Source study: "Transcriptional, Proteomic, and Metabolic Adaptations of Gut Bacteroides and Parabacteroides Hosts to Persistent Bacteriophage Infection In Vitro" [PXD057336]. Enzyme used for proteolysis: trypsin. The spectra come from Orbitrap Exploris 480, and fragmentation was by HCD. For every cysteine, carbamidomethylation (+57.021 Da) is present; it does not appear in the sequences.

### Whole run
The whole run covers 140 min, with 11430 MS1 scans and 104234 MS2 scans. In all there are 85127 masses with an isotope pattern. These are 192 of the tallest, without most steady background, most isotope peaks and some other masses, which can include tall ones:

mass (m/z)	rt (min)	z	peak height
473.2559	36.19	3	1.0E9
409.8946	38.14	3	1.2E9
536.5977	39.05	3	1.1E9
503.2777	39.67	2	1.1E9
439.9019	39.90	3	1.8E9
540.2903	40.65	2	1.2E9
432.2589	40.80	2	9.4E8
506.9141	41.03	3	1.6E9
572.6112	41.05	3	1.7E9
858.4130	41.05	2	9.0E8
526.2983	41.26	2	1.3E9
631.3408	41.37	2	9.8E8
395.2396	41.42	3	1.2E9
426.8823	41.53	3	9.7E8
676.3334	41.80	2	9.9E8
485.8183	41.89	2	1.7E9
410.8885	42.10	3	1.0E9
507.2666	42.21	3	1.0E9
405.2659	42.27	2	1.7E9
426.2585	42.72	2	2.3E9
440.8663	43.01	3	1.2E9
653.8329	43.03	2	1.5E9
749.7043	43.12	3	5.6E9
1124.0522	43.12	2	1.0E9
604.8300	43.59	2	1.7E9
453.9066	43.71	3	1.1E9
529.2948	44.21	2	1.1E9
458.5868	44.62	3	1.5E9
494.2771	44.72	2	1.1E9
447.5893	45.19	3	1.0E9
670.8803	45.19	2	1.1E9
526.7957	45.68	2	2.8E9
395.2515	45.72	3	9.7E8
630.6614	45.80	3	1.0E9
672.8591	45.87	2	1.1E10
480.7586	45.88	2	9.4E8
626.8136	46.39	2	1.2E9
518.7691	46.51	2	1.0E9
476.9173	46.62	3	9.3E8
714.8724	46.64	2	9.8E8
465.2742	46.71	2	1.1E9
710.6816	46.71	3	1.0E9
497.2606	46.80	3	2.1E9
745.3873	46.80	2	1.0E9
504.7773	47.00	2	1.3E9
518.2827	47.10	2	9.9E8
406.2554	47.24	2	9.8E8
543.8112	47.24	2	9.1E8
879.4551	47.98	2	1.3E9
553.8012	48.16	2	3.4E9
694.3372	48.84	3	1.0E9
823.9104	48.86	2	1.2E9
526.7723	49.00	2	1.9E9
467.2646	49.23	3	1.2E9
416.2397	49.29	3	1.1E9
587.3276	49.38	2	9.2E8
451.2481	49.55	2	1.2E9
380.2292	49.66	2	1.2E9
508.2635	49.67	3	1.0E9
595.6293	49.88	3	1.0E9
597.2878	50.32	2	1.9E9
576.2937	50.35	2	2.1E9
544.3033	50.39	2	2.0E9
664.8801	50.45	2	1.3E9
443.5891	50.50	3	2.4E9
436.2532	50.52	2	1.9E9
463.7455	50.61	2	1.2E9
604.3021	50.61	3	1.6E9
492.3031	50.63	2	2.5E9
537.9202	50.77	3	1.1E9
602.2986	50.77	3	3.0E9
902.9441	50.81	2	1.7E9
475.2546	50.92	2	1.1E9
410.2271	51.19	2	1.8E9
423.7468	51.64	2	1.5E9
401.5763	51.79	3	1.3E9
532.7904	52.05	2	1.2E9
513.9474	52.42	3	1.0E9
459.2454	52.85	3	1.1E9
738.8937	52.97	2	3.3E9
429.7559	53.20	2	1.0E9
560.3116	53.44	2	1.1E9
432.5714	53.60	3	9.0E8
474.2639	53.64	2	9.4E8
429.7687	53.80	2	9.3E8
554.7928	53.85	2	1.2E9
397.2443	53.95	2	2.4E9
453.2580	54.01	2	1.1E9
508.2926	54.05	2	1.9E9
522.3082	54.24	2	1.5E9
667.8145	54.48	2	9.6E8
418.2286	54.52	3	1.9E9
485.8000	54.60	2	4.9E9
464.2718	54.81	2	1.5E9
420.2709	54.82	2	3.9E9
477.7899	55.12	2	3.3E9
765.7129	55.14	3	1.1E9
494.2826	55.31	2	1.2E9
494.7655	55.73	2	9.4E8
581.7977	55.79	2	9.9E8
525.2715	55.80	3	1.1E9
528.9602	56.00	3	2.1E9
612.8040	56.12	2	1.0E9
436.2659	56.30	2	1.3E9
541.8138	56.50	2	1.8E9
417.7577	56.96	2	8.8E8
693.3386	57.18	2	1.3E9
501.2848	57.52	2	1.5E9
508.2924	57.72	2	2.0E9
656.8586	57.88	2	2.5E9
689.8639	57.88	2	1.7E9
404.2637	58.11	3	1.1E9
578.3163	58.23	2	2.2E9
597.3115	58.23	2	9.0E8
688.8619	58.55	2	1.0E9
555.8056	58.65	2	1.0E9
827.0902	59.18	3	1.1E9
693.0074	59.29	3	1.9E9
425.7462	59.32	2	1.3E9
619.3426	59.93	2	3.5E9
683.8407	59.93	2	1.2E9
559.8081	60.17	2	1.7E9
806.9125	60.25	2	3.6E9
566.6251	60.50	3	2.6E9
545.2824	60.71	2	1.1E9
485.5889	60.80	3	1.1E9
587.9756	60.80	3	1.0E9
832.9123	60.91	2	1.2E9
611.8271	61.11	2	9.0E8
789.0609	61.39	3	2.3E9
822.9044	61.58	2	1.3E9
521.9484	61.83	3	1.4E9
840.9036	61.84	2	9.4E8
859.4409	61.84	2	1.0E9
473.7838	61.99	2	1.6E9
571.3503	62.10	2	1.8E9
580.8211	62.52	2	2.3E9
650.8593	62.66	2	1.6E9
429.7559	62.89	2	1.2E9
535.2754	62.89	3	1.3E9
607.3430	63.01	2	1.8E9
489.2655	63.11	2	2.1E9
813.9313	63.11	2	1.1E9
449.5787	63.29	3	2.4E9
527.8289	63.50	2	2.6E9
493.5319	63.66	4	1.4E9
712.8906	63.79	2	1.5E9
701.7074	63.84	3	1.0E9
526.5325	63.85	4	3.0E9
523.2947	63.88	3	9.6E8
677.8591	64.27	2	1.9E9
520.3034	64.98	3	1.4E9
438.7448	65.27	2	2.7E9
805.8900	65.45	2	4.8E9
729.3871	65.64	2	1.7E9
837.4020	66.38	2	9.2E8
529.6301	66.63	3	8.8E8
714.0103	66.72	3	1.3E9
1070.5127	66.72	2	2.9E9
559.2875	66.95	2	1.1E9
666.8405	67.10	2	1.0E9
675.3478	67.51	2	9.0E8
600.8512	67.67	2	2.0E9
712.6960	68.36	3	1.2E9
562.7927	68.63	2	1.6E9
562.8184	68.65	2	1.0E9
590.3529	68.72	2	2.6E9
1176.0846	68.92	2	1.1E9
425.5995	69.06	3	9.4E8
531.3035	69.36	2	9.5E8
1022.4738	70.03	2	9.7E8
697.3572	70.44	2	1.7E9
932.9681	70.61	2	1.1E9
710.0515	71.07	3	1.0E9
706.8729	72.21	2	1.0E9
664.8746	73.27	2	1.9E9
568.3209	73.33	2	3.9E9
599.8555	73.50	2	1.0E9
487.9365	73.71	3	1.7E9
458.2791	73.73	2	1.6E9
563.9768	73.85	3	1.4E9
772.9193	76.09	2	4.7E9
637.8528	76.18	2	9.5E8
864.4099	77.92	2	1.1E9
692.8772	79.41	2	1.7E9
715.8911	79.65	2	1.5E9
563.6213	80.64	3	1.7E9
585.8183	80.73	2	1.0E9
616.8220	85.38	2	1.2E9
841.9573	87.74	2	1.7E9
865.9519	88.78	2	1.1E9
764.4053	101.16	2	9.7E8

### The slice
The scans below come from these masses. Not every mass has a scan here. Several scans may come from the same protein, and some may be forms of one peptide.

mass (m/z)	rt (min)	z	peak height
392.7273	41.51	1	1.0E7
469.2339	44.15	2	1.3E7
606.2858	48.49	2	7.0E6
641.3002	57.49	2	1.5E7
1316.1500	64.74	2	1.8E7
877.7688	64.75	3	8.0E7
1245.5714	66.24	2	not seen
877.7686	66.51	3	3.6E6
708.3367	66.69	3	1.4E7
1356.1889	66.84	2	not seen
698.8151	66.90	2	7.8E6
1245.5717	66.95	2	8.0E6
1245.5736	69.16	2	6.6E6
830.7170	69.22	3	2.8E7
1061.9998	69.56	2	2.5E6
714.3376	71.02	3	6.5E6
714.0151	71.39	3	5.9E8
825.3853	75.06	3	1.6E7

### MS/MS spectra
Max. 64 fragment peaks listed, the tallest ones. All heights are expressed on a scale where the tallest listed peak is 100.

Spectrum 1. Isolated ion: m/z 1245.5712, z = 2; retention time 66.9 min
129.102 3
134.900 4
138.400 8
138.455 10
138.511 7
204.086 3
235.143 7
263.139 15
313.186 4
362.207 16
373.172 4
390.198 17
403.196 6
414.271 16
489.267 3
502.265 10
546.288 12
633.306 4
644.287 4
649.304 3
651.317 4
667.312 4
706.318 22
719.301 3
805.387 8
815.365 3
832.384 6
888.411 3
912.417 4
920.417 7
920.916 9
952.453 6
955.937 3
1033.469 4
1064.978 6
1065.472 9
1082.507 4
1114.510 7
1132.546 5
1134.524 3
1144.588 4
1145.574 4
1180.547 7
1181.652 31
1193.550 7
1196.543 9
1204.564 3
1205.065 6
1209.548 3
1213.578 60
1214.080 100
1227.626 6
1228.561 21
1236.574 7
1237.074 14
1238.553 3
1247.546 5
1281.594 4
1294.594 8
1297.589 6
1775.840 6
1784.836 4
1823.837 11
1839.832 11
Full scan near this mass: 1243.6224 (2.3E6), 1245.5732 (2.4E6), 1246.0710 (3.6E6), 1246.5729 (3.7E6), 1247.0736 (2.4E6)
Fragment annotation: {"390.198": "y3 +NEK", "489.267": "y4 +V", "546.288": "y5 +G", "706.318": "y6 +C", "805.387": "y7 +V", "952.453": "y8 +F", "1196.543": "y10 +PM[Oxidation]", "1297.589": "y11 +T", "649.304": "y11²⁺", "1839.832": "y16", "920.417": "y16²⁺", "955.937": "y17²⁺ +A", "1064.978": "y19²⁺ +MS", "1114.510": "y20²⁺ +V", "263.139": "b2 +YV", "362.207": "b3 +V", "651.317": "b6 +MSA", "1193.550": "b11", "1294.594": "b12 +T", "1784.836": "b16", "129.102": "y1-H2O", "373.172": "y3-NH3", "1132.546": "y10-CH4SO", "888.411": "y16-CH4SO²⁺", "1082.507": "y20-CH4SO²⁺", "633.306": "b6-H2O", "235.143": "a2", "1213.578": "precursor-CH4SO²⁺", "1236.574": "precursor-H2O²⁺", "313.186": "internal-PSK", "644.287": "internal-PSKDDT", "920.916": "y16²⁺ M+1", "1065.472": "y19²⁺ M+1", "1214.080": "precursor-CH4SO²⁺ M+1", "1237.074": "precursor-H2O²⁺ M+1"}
Sequence: YVVMSAPSKDDTPM[Oxidation]FVCGVNEK [0.99]

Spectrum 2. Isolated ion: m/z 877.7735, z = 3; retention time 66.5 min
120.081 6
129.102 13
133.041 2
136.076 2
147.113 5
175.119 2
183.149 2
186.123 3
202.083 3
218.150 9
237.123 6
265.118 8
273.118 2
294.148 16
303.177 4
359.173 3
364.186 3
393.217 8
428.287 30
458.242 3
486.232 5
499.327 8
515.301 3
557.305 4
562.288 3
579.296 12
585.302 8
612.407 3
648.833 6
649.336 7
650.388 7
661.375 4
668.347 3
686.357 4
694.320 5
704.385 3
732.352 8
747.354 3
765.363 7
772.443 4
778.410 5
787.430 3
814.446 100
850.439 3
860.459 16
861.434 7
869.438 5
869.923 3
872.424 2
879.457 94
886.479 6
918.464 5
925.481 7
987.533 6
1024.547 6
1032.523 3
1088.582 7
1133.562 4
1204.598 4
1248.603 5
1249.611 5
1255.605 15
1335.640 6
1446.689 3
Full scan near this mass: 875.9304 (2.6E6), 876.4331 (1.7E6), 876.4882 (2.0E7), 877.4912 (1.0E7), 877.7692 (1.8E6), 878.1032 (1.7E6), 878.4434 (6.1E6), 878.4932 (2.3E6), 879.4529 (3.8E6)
Fragment annotation: {"147.113": "y1 +K", "218.150": "y2 +A", "428.287": "y4 +PI", "499.327": "y5 +A", "612.407": "y6 +L", "772.443": "y7 +C", "886.479": "y8 +N", "987.533": "y9 +T", "1088.582": "y10 +T", "1248.603": "y11 +C", "1335.640": "y12 +S", "265.118": "b2 +TY", "364.186": "b3 +V", "778.410": "b7", "925.481": "b8 +F", "1024.547": "b9 +V", "648.833": "b12²⁺ +SNA", "129.102": "y1-H2O", "237.123": "a2", "273.118": "internal-SNA", "120.081": "immonium F", "136.076": "immonium Y", "649.336": "b12²⁺ M+1", "1249.611": "y11 M+1"}
Sequence: TYVKGTQFVSNASCTTNCLAPIAK [0.90]

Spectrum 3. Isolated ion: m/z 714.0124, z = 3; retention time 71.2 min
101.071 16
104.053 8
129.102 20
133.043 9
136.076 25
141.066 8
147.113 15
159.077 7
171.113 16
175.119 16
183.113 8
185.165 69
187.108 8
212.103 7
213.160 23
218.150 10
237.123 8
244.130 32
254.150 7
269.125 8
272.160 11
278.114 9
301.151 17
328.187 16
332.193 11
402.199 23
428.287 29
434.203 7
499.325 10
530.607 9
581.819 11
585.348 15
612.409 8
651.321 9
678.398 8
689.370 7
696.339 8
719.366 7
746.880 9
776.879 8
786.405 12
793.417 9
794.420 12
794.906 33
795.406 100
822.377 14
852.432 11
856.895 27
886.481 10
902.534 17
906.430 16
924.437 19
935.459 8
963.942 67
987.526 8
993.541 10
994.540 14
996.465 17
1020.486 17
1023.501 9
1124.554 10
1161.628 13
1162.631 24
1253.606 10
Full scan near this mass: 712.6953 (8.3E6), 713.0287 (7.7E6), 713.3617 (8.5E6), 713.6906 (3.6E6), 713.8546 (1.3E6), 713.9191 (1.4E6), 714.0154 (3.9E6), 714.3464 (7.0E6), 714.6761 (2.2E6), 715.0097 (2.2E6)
Against scan 2, this peptide measures about 491.28 Da lighter. Shared peaks include that scan's y1, y2, y4, y5, y6, y8 and y9. Moved by the same mass: scan 2's b8 to 434.203 (b4 here).
Fragment annotation: {"147.113": "y1 +K", "218.150": "y2 +A", "428.287": "y4 +PI", "499.325": "y5 +A", "612.409": "y6 +L", "886.481": "y8 +NC", "987.526": "y9 +T", "159.077": "b2 +GT", "434.203": "b4 +QF", "129.102": "y1-H2O", "141.066": "b2-H2O", "269.125": "b3-H2O", "101.071": "immonium Q", "133.043": "immonium C(cam)"}
Sequence: GTQFVSNASCTTNCLAPIAK [0.90]; or VLDVCDALEKGDYETVGQK isolated at M+1 [0.05]
Another sequence also explains some of the peaks.
Probably mixed in: IGTYNPNTNPATVDLKFDR (3+), giving b2 171.113, y1 175.119, b3 272.160, y5 678.398, y6 793.417, y8 993.541, y10 1161.628

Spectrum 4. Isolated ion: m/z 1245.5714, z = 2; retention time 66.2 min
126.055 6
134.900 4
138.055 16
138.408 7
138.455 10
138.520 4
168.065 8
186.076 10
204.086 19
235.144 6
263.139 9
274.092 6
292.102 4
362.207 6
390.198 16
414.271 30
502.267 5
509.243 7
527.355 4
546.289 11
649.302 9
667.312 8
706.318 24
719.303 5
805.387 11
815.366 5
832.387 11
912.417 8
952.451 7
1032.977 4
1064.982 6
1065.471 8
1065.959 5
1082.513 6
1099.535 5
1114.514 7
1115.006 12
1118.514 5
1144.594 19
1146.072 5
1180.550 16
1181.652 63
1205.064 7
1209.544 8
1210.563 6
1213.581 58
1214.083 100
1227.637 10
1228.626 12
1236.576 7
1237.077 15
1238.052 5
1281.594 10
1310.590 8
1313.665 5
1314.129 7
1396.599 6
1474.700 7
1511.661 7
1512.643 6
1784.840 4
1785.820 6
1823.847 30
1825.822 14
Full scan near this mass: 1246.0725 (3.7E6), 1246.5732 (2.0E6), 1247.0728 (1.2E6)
Same precursor as scan 1. A modification may sit on another residue here, which would move the fragments between the two sites. Recurring here: that scan's b2, b3, y3, y5, y6, y7, y8 and y20²⁺.
Fragment annotation: {"390.198": "y3 +NEK", "546.289": "y5 +GV", "706.318": "y6 +C", "805.387": "y7 +V", "952.451": "y8 +F", "1180.550": "y10 +PM", "1281.594": "y11 +T", "1511.661": "y13 +DD", "1823.847": "y16 +PSK", "912.417": "y16²⁺", "1114.514": "y20²⁺", "263.139": "b2 +YV", "362.207": "b3 +V", "509.243": "b4 +M[Oxidation]", "667.312": "b6 +SA", "1209.544": "b11", "1310.590": "b12 +T", "1082.513": "y20-CH4SO²⁺", "649.302": "b6-H2O", "235.144": "a2", "1236.576": "precursor-H2O²⁺", "1237.077": "precursor-H2O²⁺ M+1"}
Sequence: YVVM[Oxidation]SAPSKDDTPMFVCGVNEK [0.99]

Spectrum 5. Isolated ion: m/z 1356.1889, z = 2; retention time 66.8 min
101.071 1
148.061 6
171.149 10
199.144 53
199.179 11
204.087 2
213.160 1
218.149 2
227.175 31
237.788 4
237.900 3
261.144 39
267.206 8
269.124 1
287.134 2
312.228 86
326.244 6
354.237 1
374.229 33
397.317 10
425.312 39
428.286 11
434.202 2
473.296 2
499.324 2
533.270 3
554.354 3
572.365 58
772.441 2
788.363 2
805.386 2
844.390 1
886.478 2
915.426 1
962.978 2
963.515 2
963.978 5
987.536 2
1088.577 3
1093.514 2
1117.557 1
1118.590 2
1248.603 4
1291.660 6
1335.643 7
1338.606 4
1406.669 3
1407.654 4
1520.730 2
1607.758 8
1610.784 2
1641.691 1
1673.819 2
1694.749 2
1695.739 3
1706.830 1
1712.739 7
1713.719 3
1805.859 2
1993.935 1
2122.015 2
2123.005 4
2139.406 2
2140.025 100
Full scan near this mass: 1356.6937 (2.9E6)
Fragment annotation: {"287.134": "b3 +GTQ", "434.202": "b4 +F", "533.270": "b5 +V", "805.386": "b8 +SNA", "1641.691": "b15", "1712.739": "b16 +A", "1993.935": "b19 +PIA", "2122.015": "b20 +K", "269.124": "b3-H2O", "788.363": "b8-NH3", "1694.749": "b16-H2O", "1695.739": "b16-NH3", "101.071": "immonium Q", "2123.005": "b20 M+1"}
Sequence: GTQFVSNASCTTNCLAPIAKVLNDK isolated at M+2 [0.70]

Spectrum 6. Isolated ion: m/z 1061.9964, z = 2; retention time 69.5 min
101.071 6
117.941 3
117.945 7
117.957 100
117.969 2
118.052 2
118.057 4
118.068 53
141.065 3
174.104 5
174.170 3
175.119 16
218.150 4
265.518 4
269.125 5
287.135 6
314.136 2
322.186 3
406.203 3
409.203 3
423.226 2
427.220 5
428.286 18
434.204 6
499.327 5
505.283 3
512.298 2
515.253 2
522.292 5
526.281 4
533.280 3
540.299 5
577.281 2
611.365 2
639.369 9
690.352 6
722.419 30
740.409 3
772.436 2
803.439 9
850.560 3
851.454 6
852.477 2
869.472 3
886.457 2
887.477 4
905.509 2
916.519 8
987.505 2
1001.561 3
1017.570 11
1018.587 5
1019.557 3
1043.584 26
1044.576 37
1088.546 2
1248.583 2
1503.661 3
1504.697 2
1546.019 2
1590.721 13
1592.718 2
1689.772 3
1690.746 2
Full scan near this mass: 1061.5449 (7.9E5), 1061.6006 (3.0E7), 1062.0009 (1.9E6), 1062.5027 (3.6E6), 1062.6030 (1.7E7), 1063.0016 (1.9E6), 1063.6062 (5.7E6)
Fragment annotation: {"218.150": "y2 +AK", "428.286": "y4 +PI", "499.327": "y5 +A", "772.436": "y7 +CL", "869.472": "y8 +N[Ammonia-loss]", "1590.721": "y15", "1689.772": "y16 +V", "287.135": "b3 +GTQ", "434.204": "b4 +F", "533.280": "b5 +V", "141.065": "b2-H2O", "269.125": "b3-H2O", "515.253": "b5-H2O", "101.071": "immonium Q"}
Sequence: GTQFVSNASCTTN[Ammonia-loss]CLAPIAK [0.20]; or GTQFVSN[Ammonia-loss]ASCTTNCLAPIAK [0.15]
Localization is not certain.

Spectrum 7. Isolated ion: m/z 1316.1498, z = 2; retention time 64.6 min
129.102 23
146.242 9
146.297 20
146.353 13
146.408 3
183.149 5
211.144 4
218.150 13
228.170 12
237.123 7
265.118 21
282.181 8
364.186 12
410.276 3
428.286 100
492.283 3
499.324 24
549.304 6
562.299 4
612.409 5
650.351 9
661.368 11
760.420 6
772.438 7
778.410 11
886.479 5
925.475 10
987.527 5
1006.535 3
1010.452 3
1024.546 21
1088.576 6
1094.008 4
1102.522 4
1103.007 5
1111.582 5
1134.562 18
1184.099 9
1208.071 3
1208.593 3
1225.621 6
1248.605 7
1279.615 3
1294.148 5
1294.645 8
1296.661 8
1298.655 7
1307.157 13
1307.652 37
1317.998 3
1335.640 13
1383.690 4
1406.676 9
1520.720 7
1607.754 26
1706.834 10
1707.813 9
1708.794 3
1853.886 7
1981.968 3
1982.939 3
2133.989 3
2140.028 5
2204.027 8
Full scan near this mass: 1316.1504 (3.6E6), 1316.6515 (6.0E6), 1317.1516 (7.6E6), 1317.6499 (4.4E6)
Same neutral mass as scan 2, at another charge, but 2 min earlier. The peaks in common include scan 2's y5, y6, y7, y8, y9, y10, y11 and y12.
Fragment annotation: {"218.150": "y2 +AK", "428.286": "y4 +PI", "499.324": "y5 +A", "612.409": "y6 +L", "772.438": "y7 +C", "886.479": "y8 +N", "987.527": "y9 +T", "1088.576": "y10 +T", "1248.605": "y11 +C", "1335.640": "y12 +S", "1406.676": "y13 +A", "1520.720": "y14 +N", "1607.754": "y15 +S", "1706.834": "y16 +V", "1853.886": "y17 +F", "2140.028": "y20 +GTQ", "1134.562": "y21²⁺ +K", "1184.099": "y22²⁺ +V", "265.118": "b2 +TY", "364.186": "b3 +V", "492.283": "b4 +K", "549.304": "b5 +G", "650.351": "b6 +T", "778.410": "b7 +Q", "925.475": "b8 +F", "1024.546": "b9 +V", "1111.582": "b10 +S", "1225.621": "b11 +N", "1296.661": "b12 +A", "1383.690": "b13 +S", "1010.452": "b18²⁺", "2204.027": "b20 +LA", "129.102": "y1-H2O", "410.276": "y4-H2O", "1006.535": "b9-H2O", "1208.593": "b11-NH3", "237.123": "a2", "183.149": "internal-PI-CO", "211.144": "internal-PI", "228.170": "internal-VK", "282.181": "internal-LAP"}
Sequence: TYVKGTQFVSNASCTTNCLAPIAK [0.99]

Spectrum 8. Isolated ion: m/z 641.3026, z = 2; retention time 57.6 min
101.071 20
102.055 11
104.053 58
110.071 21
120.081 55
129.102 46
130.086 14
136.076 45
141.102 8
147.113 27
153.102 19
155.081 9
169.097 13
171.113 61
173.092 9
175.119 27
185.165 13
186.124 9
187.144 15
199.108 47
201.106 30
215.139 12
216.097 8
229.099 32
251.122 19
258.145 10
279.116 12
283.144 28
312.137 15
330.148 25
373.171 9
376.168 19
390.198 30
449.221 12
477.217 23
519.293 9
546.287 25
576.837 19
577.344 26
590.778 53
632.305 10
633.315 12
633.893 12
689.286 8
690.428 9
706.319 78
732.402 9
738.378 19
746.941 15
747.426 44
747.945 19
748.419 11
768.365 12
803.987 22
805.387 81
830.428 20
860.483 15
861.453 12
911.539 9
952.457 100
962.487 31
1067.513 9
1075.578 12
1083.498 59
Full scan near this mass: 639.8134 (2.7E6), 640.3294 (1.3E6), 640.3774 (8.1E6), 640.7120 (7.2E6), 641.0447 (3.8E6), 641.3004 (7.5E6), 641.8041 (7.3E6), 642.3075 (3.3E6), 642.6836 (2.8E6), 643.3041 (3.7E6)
Against scan 1, the neutral mass is about 1208.54 Da lighter. The peaks in common include scan 1's y3, y5, y6, y7 and y8.
Fragment annotation: {"147.113": "y1 +K", "390.198": "y3 +NE", "546.287": "y5 +GV", "706.319": "y6 +C", "805.387": "y7 +V", "952.457": "y8 +F", "1083.498": "y9 +M", "590.778": "y10²⁺ +P", "199.108": "b2 +TP", "330.148": "b3 +M", "477.217": "b4 +F", "129.102": "y1-H2O", "130.086": "y1-NH3", "258.145": "y2-H2O", "373.171": "y3-NH3", "689.286": "y6-NH3", "312.137": "b3-H2O", "171.113": "a2", "449.221": "a4", "201.106": "internal-PM-CO", "229.099": "internal-PM", "251.122": "internal-MF-CO", "279.116": "internal-MF", "376.168": "internal-PMF", "102.055": "immonium E", "104.053": "immonium M", "120.081": "immonium F"}
Sequence: TPMFVCGVNEK [0.99]

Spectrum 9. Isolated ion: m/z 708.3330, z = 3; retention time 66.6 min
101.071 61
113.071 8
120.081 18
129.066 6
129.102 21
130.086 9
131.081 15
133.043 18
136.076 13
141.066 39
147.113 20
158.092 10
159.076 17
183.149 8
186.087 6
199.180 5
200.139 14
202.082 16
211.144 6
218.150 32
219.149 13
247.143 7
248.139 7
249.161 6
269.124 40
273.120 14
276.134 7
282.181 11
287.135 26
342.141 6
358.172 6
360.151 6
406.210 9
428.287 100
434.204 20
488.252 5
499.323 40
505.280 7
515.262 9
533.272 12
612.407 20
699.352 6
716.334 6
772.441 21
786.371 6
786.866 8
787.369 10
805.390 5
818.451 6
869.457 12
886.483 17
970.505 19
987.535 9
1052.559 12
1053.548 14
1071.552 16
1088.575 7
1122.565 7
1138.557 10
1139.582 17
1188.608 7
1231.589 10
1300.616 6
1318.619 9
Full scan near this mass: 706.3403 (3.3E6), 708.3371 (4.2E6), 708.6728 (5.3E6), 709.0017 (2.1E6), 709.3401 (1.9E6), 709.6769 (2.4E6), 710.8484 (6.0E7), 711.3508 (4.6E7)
Fragment annotation: none made
Sequence: unknown

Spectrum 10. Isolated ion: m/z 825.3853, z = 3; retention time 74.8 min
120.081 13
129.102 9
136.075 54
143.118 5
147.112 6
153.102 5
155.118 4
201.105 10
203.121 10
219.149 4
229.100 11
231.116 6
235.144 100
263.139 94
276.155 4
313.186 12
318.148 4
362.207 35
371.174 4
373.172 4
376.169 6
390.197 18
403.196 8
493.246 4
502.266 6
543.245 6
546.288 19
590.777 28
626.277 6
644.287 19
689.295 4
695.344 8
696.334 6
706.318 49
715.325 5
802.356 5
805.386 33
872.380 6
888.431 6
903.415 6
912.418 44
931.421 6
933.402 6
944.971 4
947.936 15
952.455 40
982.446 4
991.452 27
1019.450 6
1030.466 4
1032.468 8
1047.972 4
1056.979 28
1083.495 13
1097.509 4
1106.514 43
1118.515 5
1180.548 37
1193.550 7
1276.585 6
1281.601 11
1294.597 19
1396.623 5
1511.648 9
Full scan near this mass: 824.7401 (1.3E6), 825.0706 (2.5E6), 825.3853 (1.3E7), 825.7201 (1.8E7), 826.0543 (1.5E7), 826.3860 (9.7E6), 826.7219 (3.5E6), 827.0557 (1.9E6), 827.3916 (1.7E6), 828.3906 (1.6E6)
Compared with scan 1, this peptide measures about 15.99 Da lighter. Shared peaks include that scan's b3, b11, b12, y3, y5, y6, y7 and y8. Shifted by that mass, divided by the ion's charge: that scan's y10 to 1180.548, y11 to 1281.601, y16²⁺ to 912.418, y17²⁺ to 947.936, y19²⁺ to 1056.979.
Fragment annotation: {"147.112": "y1 +K", "276.155": "y2 +E", "390.197": "y3 +N", "546.288": "y5 +GV", "706.318": "y6 +C", "805.386": "y7 +V", "403.196": "y7²⁺", "952.455": "y8 +F", "1083.495": "y9 +M", "1180.548": "y10 +P", "590.777": "y10²⁺", "1281.601": "y11 +T", "1396.623": "y12 +D", "1511.648": "y13 +D", "912.418": "y16²⁺ +PSK", "947.936": "y17²⁺ +A", "991.452": "y18²⁺ +S", "1056.979": "y19²⁺ +M", "1106.514": "y20²⁺ +V", "263.139": "b2 +YV", "362.207": "b3 +V", "493.246": "b4 +M", "1193.550": "b11", "1294.597": "b12 +T", "696.334": "b13²⁺ +P", "129.102": "y1-H2O", "373.172": "y3-NH3", "689.295": "y6-NH3", "903.415": "y16-H2O²⁺", "982.446": "y18-H2O²⁺", "1047.972": "y19-H2O²⁺", "1097.509": "y20-H2O²⁺", "1276.585": "b12-H2O", "235.144": "a2", "201.105": "internal-PM-CO", "203.121": "internal-VM-CO", "229.100": "internal-PM", "231.116": "internal-VM", "313.186": "internal-PSK", "318.148": "internal-VMS", "376.169": "internal-PMF", "644.287": "internal-PSKDDT", "120.081": "immonium F", "136.075": "immonium Y"}
Sequence: YVVMSAPSKDDTPMFVCGVNEK [0.99]

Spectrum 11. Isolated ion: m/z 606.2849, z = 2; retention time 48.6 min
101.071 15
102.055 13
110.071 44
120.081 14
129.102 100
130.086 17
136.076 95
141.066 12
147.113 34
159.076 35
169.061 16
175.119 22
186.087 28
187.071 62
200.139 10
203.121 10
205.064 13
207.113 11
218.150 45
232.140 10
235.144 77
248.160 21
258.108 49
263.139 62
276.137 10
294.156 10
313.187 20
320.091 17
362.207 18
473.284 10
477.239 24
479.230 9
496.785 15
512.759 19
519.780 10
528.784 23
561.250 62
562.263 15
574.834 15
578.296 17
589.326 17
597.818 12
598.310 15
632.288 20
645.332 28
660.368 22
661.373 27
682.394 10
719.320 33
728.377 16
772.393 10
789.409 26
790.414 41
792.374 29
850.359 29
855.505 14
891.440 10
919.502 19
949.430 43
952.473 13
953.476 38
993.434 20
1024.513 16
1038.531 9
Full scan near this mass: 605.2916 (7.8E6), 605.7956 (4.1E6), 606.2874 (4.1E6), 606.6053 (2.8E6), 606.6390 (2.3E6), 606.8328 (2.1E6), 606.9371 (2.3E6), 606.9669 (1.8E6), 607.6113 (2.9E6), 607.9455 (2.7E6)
Relative to scan 1, the neutral mass is about 1278.57 Da lighter. Recurring here: scan 1's b2 and b3. Shifted by that mass: scan 1's y16 to 561.250 (y5 here).
Fragment annotation: {"561.250": "y5", "632.288": "y6 +A", "719.320": "y7 +S", "850.359": "y8 +M", "949.430": "y9 +V", "263.139": "b2 +YV", "362.207": "b3 +V", "562.263": "b5-H2O", "235.144": "a2", "313.187": "internal-PSK", "136.076": "immonium Y"}
Sequence: YVVMSAPSKDD [0.99]

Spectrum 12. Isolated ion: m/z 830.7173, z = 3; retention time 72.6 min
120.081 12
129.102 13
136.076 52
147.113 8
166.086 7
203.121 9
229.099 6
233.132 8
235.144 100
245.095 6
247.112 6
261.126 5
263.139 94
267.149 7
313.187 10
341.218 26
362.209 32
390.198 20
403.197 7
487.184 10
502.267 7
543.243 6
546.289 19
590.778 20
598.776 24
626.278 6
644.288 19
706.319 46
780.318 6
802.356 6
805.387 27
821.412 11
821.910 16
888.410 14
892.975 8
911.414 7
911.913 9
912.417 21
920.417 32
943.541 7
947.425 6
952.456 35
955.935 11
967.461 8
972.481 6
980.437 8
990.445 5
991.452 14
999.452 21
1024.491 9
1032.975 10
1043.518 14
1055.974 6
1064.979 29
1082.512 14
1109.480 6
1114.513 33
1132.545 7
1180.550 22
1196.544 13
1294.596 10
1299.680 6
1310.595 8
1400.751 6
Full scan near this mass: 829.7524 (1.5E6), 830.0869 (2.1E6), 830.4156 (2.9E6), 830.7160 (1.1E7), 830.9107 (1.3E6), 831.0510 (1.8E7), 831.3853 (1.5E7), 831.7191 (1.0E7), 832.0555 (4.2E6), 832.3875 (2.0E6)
Same neutral mass as scan 4, at another charge, but 6 min later. A modification may sit on another residue here, which would move the fragments between the two sites. The peaks in common include that scan's b2, b3, y3, y5, y6, y7, y8 and y20²⁺.
Fragment annotation: {"147.113": "y1 +K", "390.198": "y3 +NE", "546.289": "y5 +GV", "706.319": "y6 +C", "805.387": "y7 +V", "403.197": "y7²⁺", "952.456": "y8 +F", "1196.544": "y10 +PM[Oxidation]", "598.776": "y10²⁺", "920.417": "y16²⁺", "955.935": "y17²⁺ +A", "999.452": "y18²⁺ +S", "1064.979": "y19²⁺ +M", "1114.513": "y20²⁺ +V", "263.139": "b2 +YV", "362.209": "b3 +V", "1294.596": "b12", "129.102": "y1-H2O", "1132.545": "y10-CH4SO", "911.414": "y16-H2O²⁺", "947.425": "y17-NH3²⁺", "990.445": "y18-H2O²⁺", "1032.975": "y19-CH4SO²⁺", "1055.974": "y19-H2O²⁺", "1082.512": "y20-CH4SO²⁺", "235.144": "a2", "245.095": "internal-PM[Oxidation]", "313.187": "internal-PSK", "543.243": "internal-PSKDD", "644.288": "internal-PSKDDT", "120.081": "immonium F", "136.076": "immonium Y", "911.913": "y16-H2O²⁺ M+1"}
Sequence: YVVMSAPSKDDTPM[Oxidation]FVCGVNEK [0.95]

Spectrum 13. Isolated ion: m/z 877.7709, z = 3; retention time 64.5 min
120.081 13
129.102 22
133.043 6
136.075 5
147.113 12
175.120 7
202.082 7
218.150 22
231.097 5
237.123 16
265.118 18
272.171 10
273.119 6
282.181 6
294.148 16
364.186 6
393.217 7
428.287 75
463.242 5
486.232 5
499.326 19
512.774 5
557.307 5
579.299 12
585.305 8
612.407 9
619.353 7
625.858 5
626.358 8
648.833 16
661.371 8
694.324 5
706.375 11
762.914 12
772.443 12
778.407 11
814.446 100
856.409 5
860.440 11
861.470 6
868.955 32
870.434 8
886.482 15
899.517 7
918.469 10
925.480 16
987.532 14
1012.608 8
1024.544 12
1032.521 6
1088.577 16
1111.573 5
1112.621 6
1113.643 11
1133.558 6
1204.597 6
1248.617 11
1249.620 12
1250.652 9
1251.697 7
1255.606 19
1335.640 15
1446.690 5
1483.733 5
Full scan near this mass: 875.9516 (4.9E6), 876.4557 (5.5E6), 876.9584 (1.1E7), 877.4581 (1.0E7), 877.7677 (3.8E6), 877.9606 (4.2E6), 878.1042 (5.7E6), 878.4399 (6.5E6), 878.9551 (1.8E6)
Same neutral mass as scan 7, at another charge and at about the same time. Recurring here: scan 7's y5, y6, y7, y8, y9, y10, y11 and y12.
Fragment annotation: {"147.113": "y1 +K", "218.150": "y2 +A", "428.287": "y4 +PI", "499.326": "y5 +A", "612.407": "y6 +L", "772.443": "y7 +C", "886.482": "y8 +N", "987.532": "y9 +T", "1088.577": "y10 +T", "1248.617": "y11 +C", "1335.640": "y12 +S", "265.118": "b2 +TY", "364.186": "b3 +V", "778.407": "b7", "925.480": "b8 +F", "463.242": "b8²⁺", "1024.544": "b9 +V", "512.774": "b9²⁺", "1111.573": "b10 +S", "648.833": "b12²⁺ +NA", "129.102": "y1-H2O", "237.123": "a2", "202.082": "internal-SN", "273.119": "internal-SNA", "282.181": "internal-LAP", "120.081": "immonium F", "133.043": "immonium C(cam)", "136.075": "immonium Y", "1249.620": "y11 M+1"}
Sequence: TYVKGTQFVSNASCTTNCLAPIAK [0.99]

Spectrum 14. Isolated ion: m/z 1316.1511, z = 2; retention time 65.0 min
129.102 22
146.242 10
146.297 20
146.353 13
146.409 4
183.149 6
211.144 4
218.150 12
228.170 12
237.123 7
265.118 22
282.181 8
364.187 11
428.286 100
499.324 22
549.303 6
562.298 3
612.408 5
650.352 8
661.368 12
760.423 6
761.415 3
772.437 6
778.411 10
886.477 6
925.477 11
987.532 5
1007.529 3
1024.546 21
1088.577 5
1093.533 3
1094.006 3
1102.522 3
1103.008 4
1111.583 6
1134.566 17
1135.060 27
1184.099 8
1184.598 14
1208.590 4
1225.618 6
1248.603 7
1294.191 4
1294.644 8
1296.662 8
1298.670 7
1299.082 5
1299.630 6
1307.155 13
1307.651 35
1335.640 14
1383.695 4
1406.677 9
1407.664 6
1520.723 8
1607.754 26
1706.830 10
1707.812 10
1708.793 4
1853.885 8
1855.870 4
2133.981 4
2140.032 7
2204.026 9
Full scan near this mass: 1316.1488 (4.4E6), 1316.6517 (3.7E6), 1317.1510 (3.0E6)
Same precursor as scan 7 and at about the same time. The peaks in common include scan 7's y13, y14, y15, y16, y17, y20, y21²⁺ and y22²⁺.
Fragment annotation: {"218.150": "y2 +AK", "428.286": "y4 +PI", "499.324": "y5 +A", "612.408": "y6 +L", "772.437": "y7 +C", "886.477": "y8 +N", "987.532": "y9 +T", "1088.577": "y10 +T", "1248.603": "y11 +C", "1335.640": "y12 +S", "1406.677": "y13 +A", "1520.723": "y14 +N", "1607.754": "y15 +S", "1706.830": "y16 +V", "1853.885": "y17 +F", "2140.032": "y20 +GTQ", "1134.566": "y21²⁺ +K", "1184.099": "y22²⁺ +V", "265.118": "b2 +TY", "364.187": "b3 +V", "549.303": "b5 +KG", "650.352": "b6 +T", "778.411": "b7 +Q", "925.477": "b8 +F", "1024.546": "b9 +V", "1111.583": "b10 +S", "1225.618": "b11 +N", "1296.662": "b12 +A", "1383.695": "b13 +S", "2204.026": "b20", "1102.522": "b20²⁺", "129.102": "y1-H2O", "1007.529": "b9-NH3", "1208.590": "b11-NH3", "1094.006": "b20-NH3²⁺", "237.123": "a2", "1307.155": "precursor-H2O²⁺", "1307.651": "precursor-NH3²⁺", "183.149": "internal-PI-CO", "211.144": "internal-PI", "228.170": "internal-VK", "282.181": "internal-LAP", "1135.060": "y21²⁺ M+1", "1184.598": "y22²⁺ M+1"}
Sequence: TYVKGTQFVSNASCTTNCLAPIAK [0.99]

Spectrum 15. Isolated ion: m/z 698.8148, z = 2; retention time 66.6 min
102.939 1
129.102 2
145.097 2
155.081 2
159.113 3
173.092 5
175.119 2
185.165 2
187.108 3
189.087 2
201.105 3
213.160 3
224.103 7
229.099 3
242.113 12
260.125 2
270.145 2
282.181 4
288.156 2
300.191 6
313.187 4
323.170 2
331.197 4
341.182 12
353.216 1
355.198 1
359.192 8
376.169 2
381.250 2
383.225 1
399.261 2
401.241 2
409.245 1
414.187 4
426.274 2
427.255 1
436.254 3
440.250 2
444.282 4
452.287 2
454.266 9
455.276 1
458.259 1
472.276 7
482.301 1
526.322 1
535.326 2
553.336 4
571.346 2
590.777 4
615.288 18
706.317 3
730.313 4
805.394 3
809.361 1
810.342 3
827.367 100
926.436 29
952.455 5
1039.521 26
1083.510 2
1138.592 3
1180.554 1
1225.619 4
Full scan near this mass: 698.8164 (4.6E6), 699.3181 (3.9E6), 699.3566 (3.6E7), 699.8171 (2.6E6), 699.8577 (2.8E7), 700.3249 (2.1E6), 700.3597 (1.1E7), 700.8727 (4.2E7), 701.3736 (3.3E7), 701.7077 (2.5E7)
Compared with scan 8, this peptide measures about 115.02 Da heavier. Shared peaks include that scan's y6, y7, y8, y9 and y10²⁺.
Fragment annotation: {"706.317": "y6", "805.394": "y7 +V", "952.455": "y8 +F", "1083.510": "y9 +M", "1180.554": "y10 +P", "590.777": "y10²⁺", "129.102": "y1-H2O", "189.087": "a2"}
Sequence: DTPMFVCGVNEK [0.85]

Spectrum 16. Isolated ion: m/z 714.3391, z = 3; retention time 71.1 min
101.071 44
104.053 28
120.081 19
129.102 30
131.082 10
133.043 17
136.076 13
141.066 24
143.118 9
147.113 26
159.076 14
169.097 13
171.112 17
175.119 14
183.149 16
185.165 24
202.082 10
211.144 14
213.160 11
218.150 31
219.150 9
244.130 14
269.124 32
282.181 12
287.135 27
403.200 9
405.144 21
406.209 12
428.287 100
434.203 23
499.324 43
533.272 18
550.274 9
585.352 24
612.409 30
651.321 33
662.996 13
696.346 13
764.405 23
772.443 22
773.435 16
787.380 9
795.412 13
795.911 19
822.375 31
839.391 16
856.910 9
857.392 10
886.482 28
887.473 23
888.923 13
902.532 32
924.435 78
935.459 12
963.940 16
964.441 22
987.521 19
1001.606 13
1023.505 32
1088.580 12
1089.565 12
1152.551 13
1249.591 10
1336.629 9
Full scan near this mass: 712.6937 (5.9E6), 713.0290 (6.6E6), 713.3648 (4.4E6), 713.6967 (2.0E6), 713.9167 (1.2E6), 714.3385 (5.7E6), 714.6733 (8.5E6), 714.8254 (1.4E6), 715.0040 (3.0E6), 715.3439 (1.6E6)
Compared with scan 3, this peptide measures about 0.98 Da heavier. The peaks in common include that scan's b2, b4, y1, y2, y4, y5 and y6. Shifted by that mass: that scan's y8 to 887.473.
Fragment annotation: {"147.113": "y1 +K", "218.150": "y2 +A", "428.287": "y4 +PI", "499.324": "y5 +A", "612.409": "y6 +L", "772.443": "y7 +C", "887.473": "y8 +N[Deamidated]", "1089.565": "y10 +TT", "1249.591": "y11 +C", "1336.629": "y12 +S", "159.076": "b2 +GT", "287.135": "b3 +Q", "434.203": "b4 +F", "533.272": "b5 +V", "129.102": "y1-H2O", "141.066": "b2-H2O", "269.124": "b3-H2O", "787.380": "b8-H2O", "131.082": "a2", "406.209": "a4", "282.181": "internal-LAP", "101.071": "immonium Q", "120.081": "immonium F", "133.043": "immonium C(cam)"}
Sequence: GTQFVSNASCTTN[Deamidated]CLAPIAK [0.55]

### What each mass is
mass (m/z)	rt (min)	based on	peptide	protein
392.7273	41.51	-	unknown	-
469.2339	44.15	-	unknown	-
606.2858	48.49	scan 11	YVVMSAPSKDD	gap
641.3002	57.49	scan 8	TPMFVCGVNEK	gap
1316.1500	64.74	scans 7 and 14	TYVKGTQFVSNASCTTNCLAPIAK	gap
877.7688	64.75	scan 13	TYVKGTQFVSNASCTTNCLAPIAK	gap
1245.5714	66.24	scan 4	YVVM[Oxidation]SAPSKDDTPMFVCGVNEK	gap
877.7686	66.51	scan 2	TYVKGTQFVSNASCTTNCLAPIAK	gap
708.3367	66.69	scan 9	unknown	-
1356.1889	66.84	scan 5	GTQFVSNASCTTNCLAPIAKVLNDK isolated at M+2 (uncertain)	gap, if the peptide is right
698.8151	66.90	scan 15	DTPMFVCGVNEK	gap
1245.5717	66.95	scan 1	YVVMSAPSKDDTPM[Oxidation]FVCGVNEK	gap
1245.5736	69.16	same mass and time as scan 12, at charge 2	YVVMSAPSKDDTPM[Oxidation]FVCGVNEK	gap
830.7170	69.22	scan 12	YVVMSAPSKDDTPM[Oxidation]FVCGVNEK	gap
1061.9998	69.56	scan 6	GTQFVSNASCTTN[Ammonia-loss]CLAPIAK (only a guess)	gap, if the peptide is right
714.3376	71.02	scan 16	GTQFVSNASCTTN[Deamidated]CLAPIAK (uncertain)	gap, if the peptide is right
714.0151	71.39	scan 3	GTQFVSNASCTTNCLAPIAK	gap
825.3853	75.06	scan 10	YVVMSAPSKDDTPMFVCGVNEK	gap

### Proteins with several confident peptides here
- Scans 1, 2, 3, 4, 7, 8, 10, 11, 12, 13, 14 and 15: 6 peptides of Glyceraldehyde-3-phosphate dehydrogenase (gap, A0A415N8F4, Bacteroides intestinalis). These scans cover residues 117-162 of its 336 residues. Scans 5, 6 and 16 may belong here too.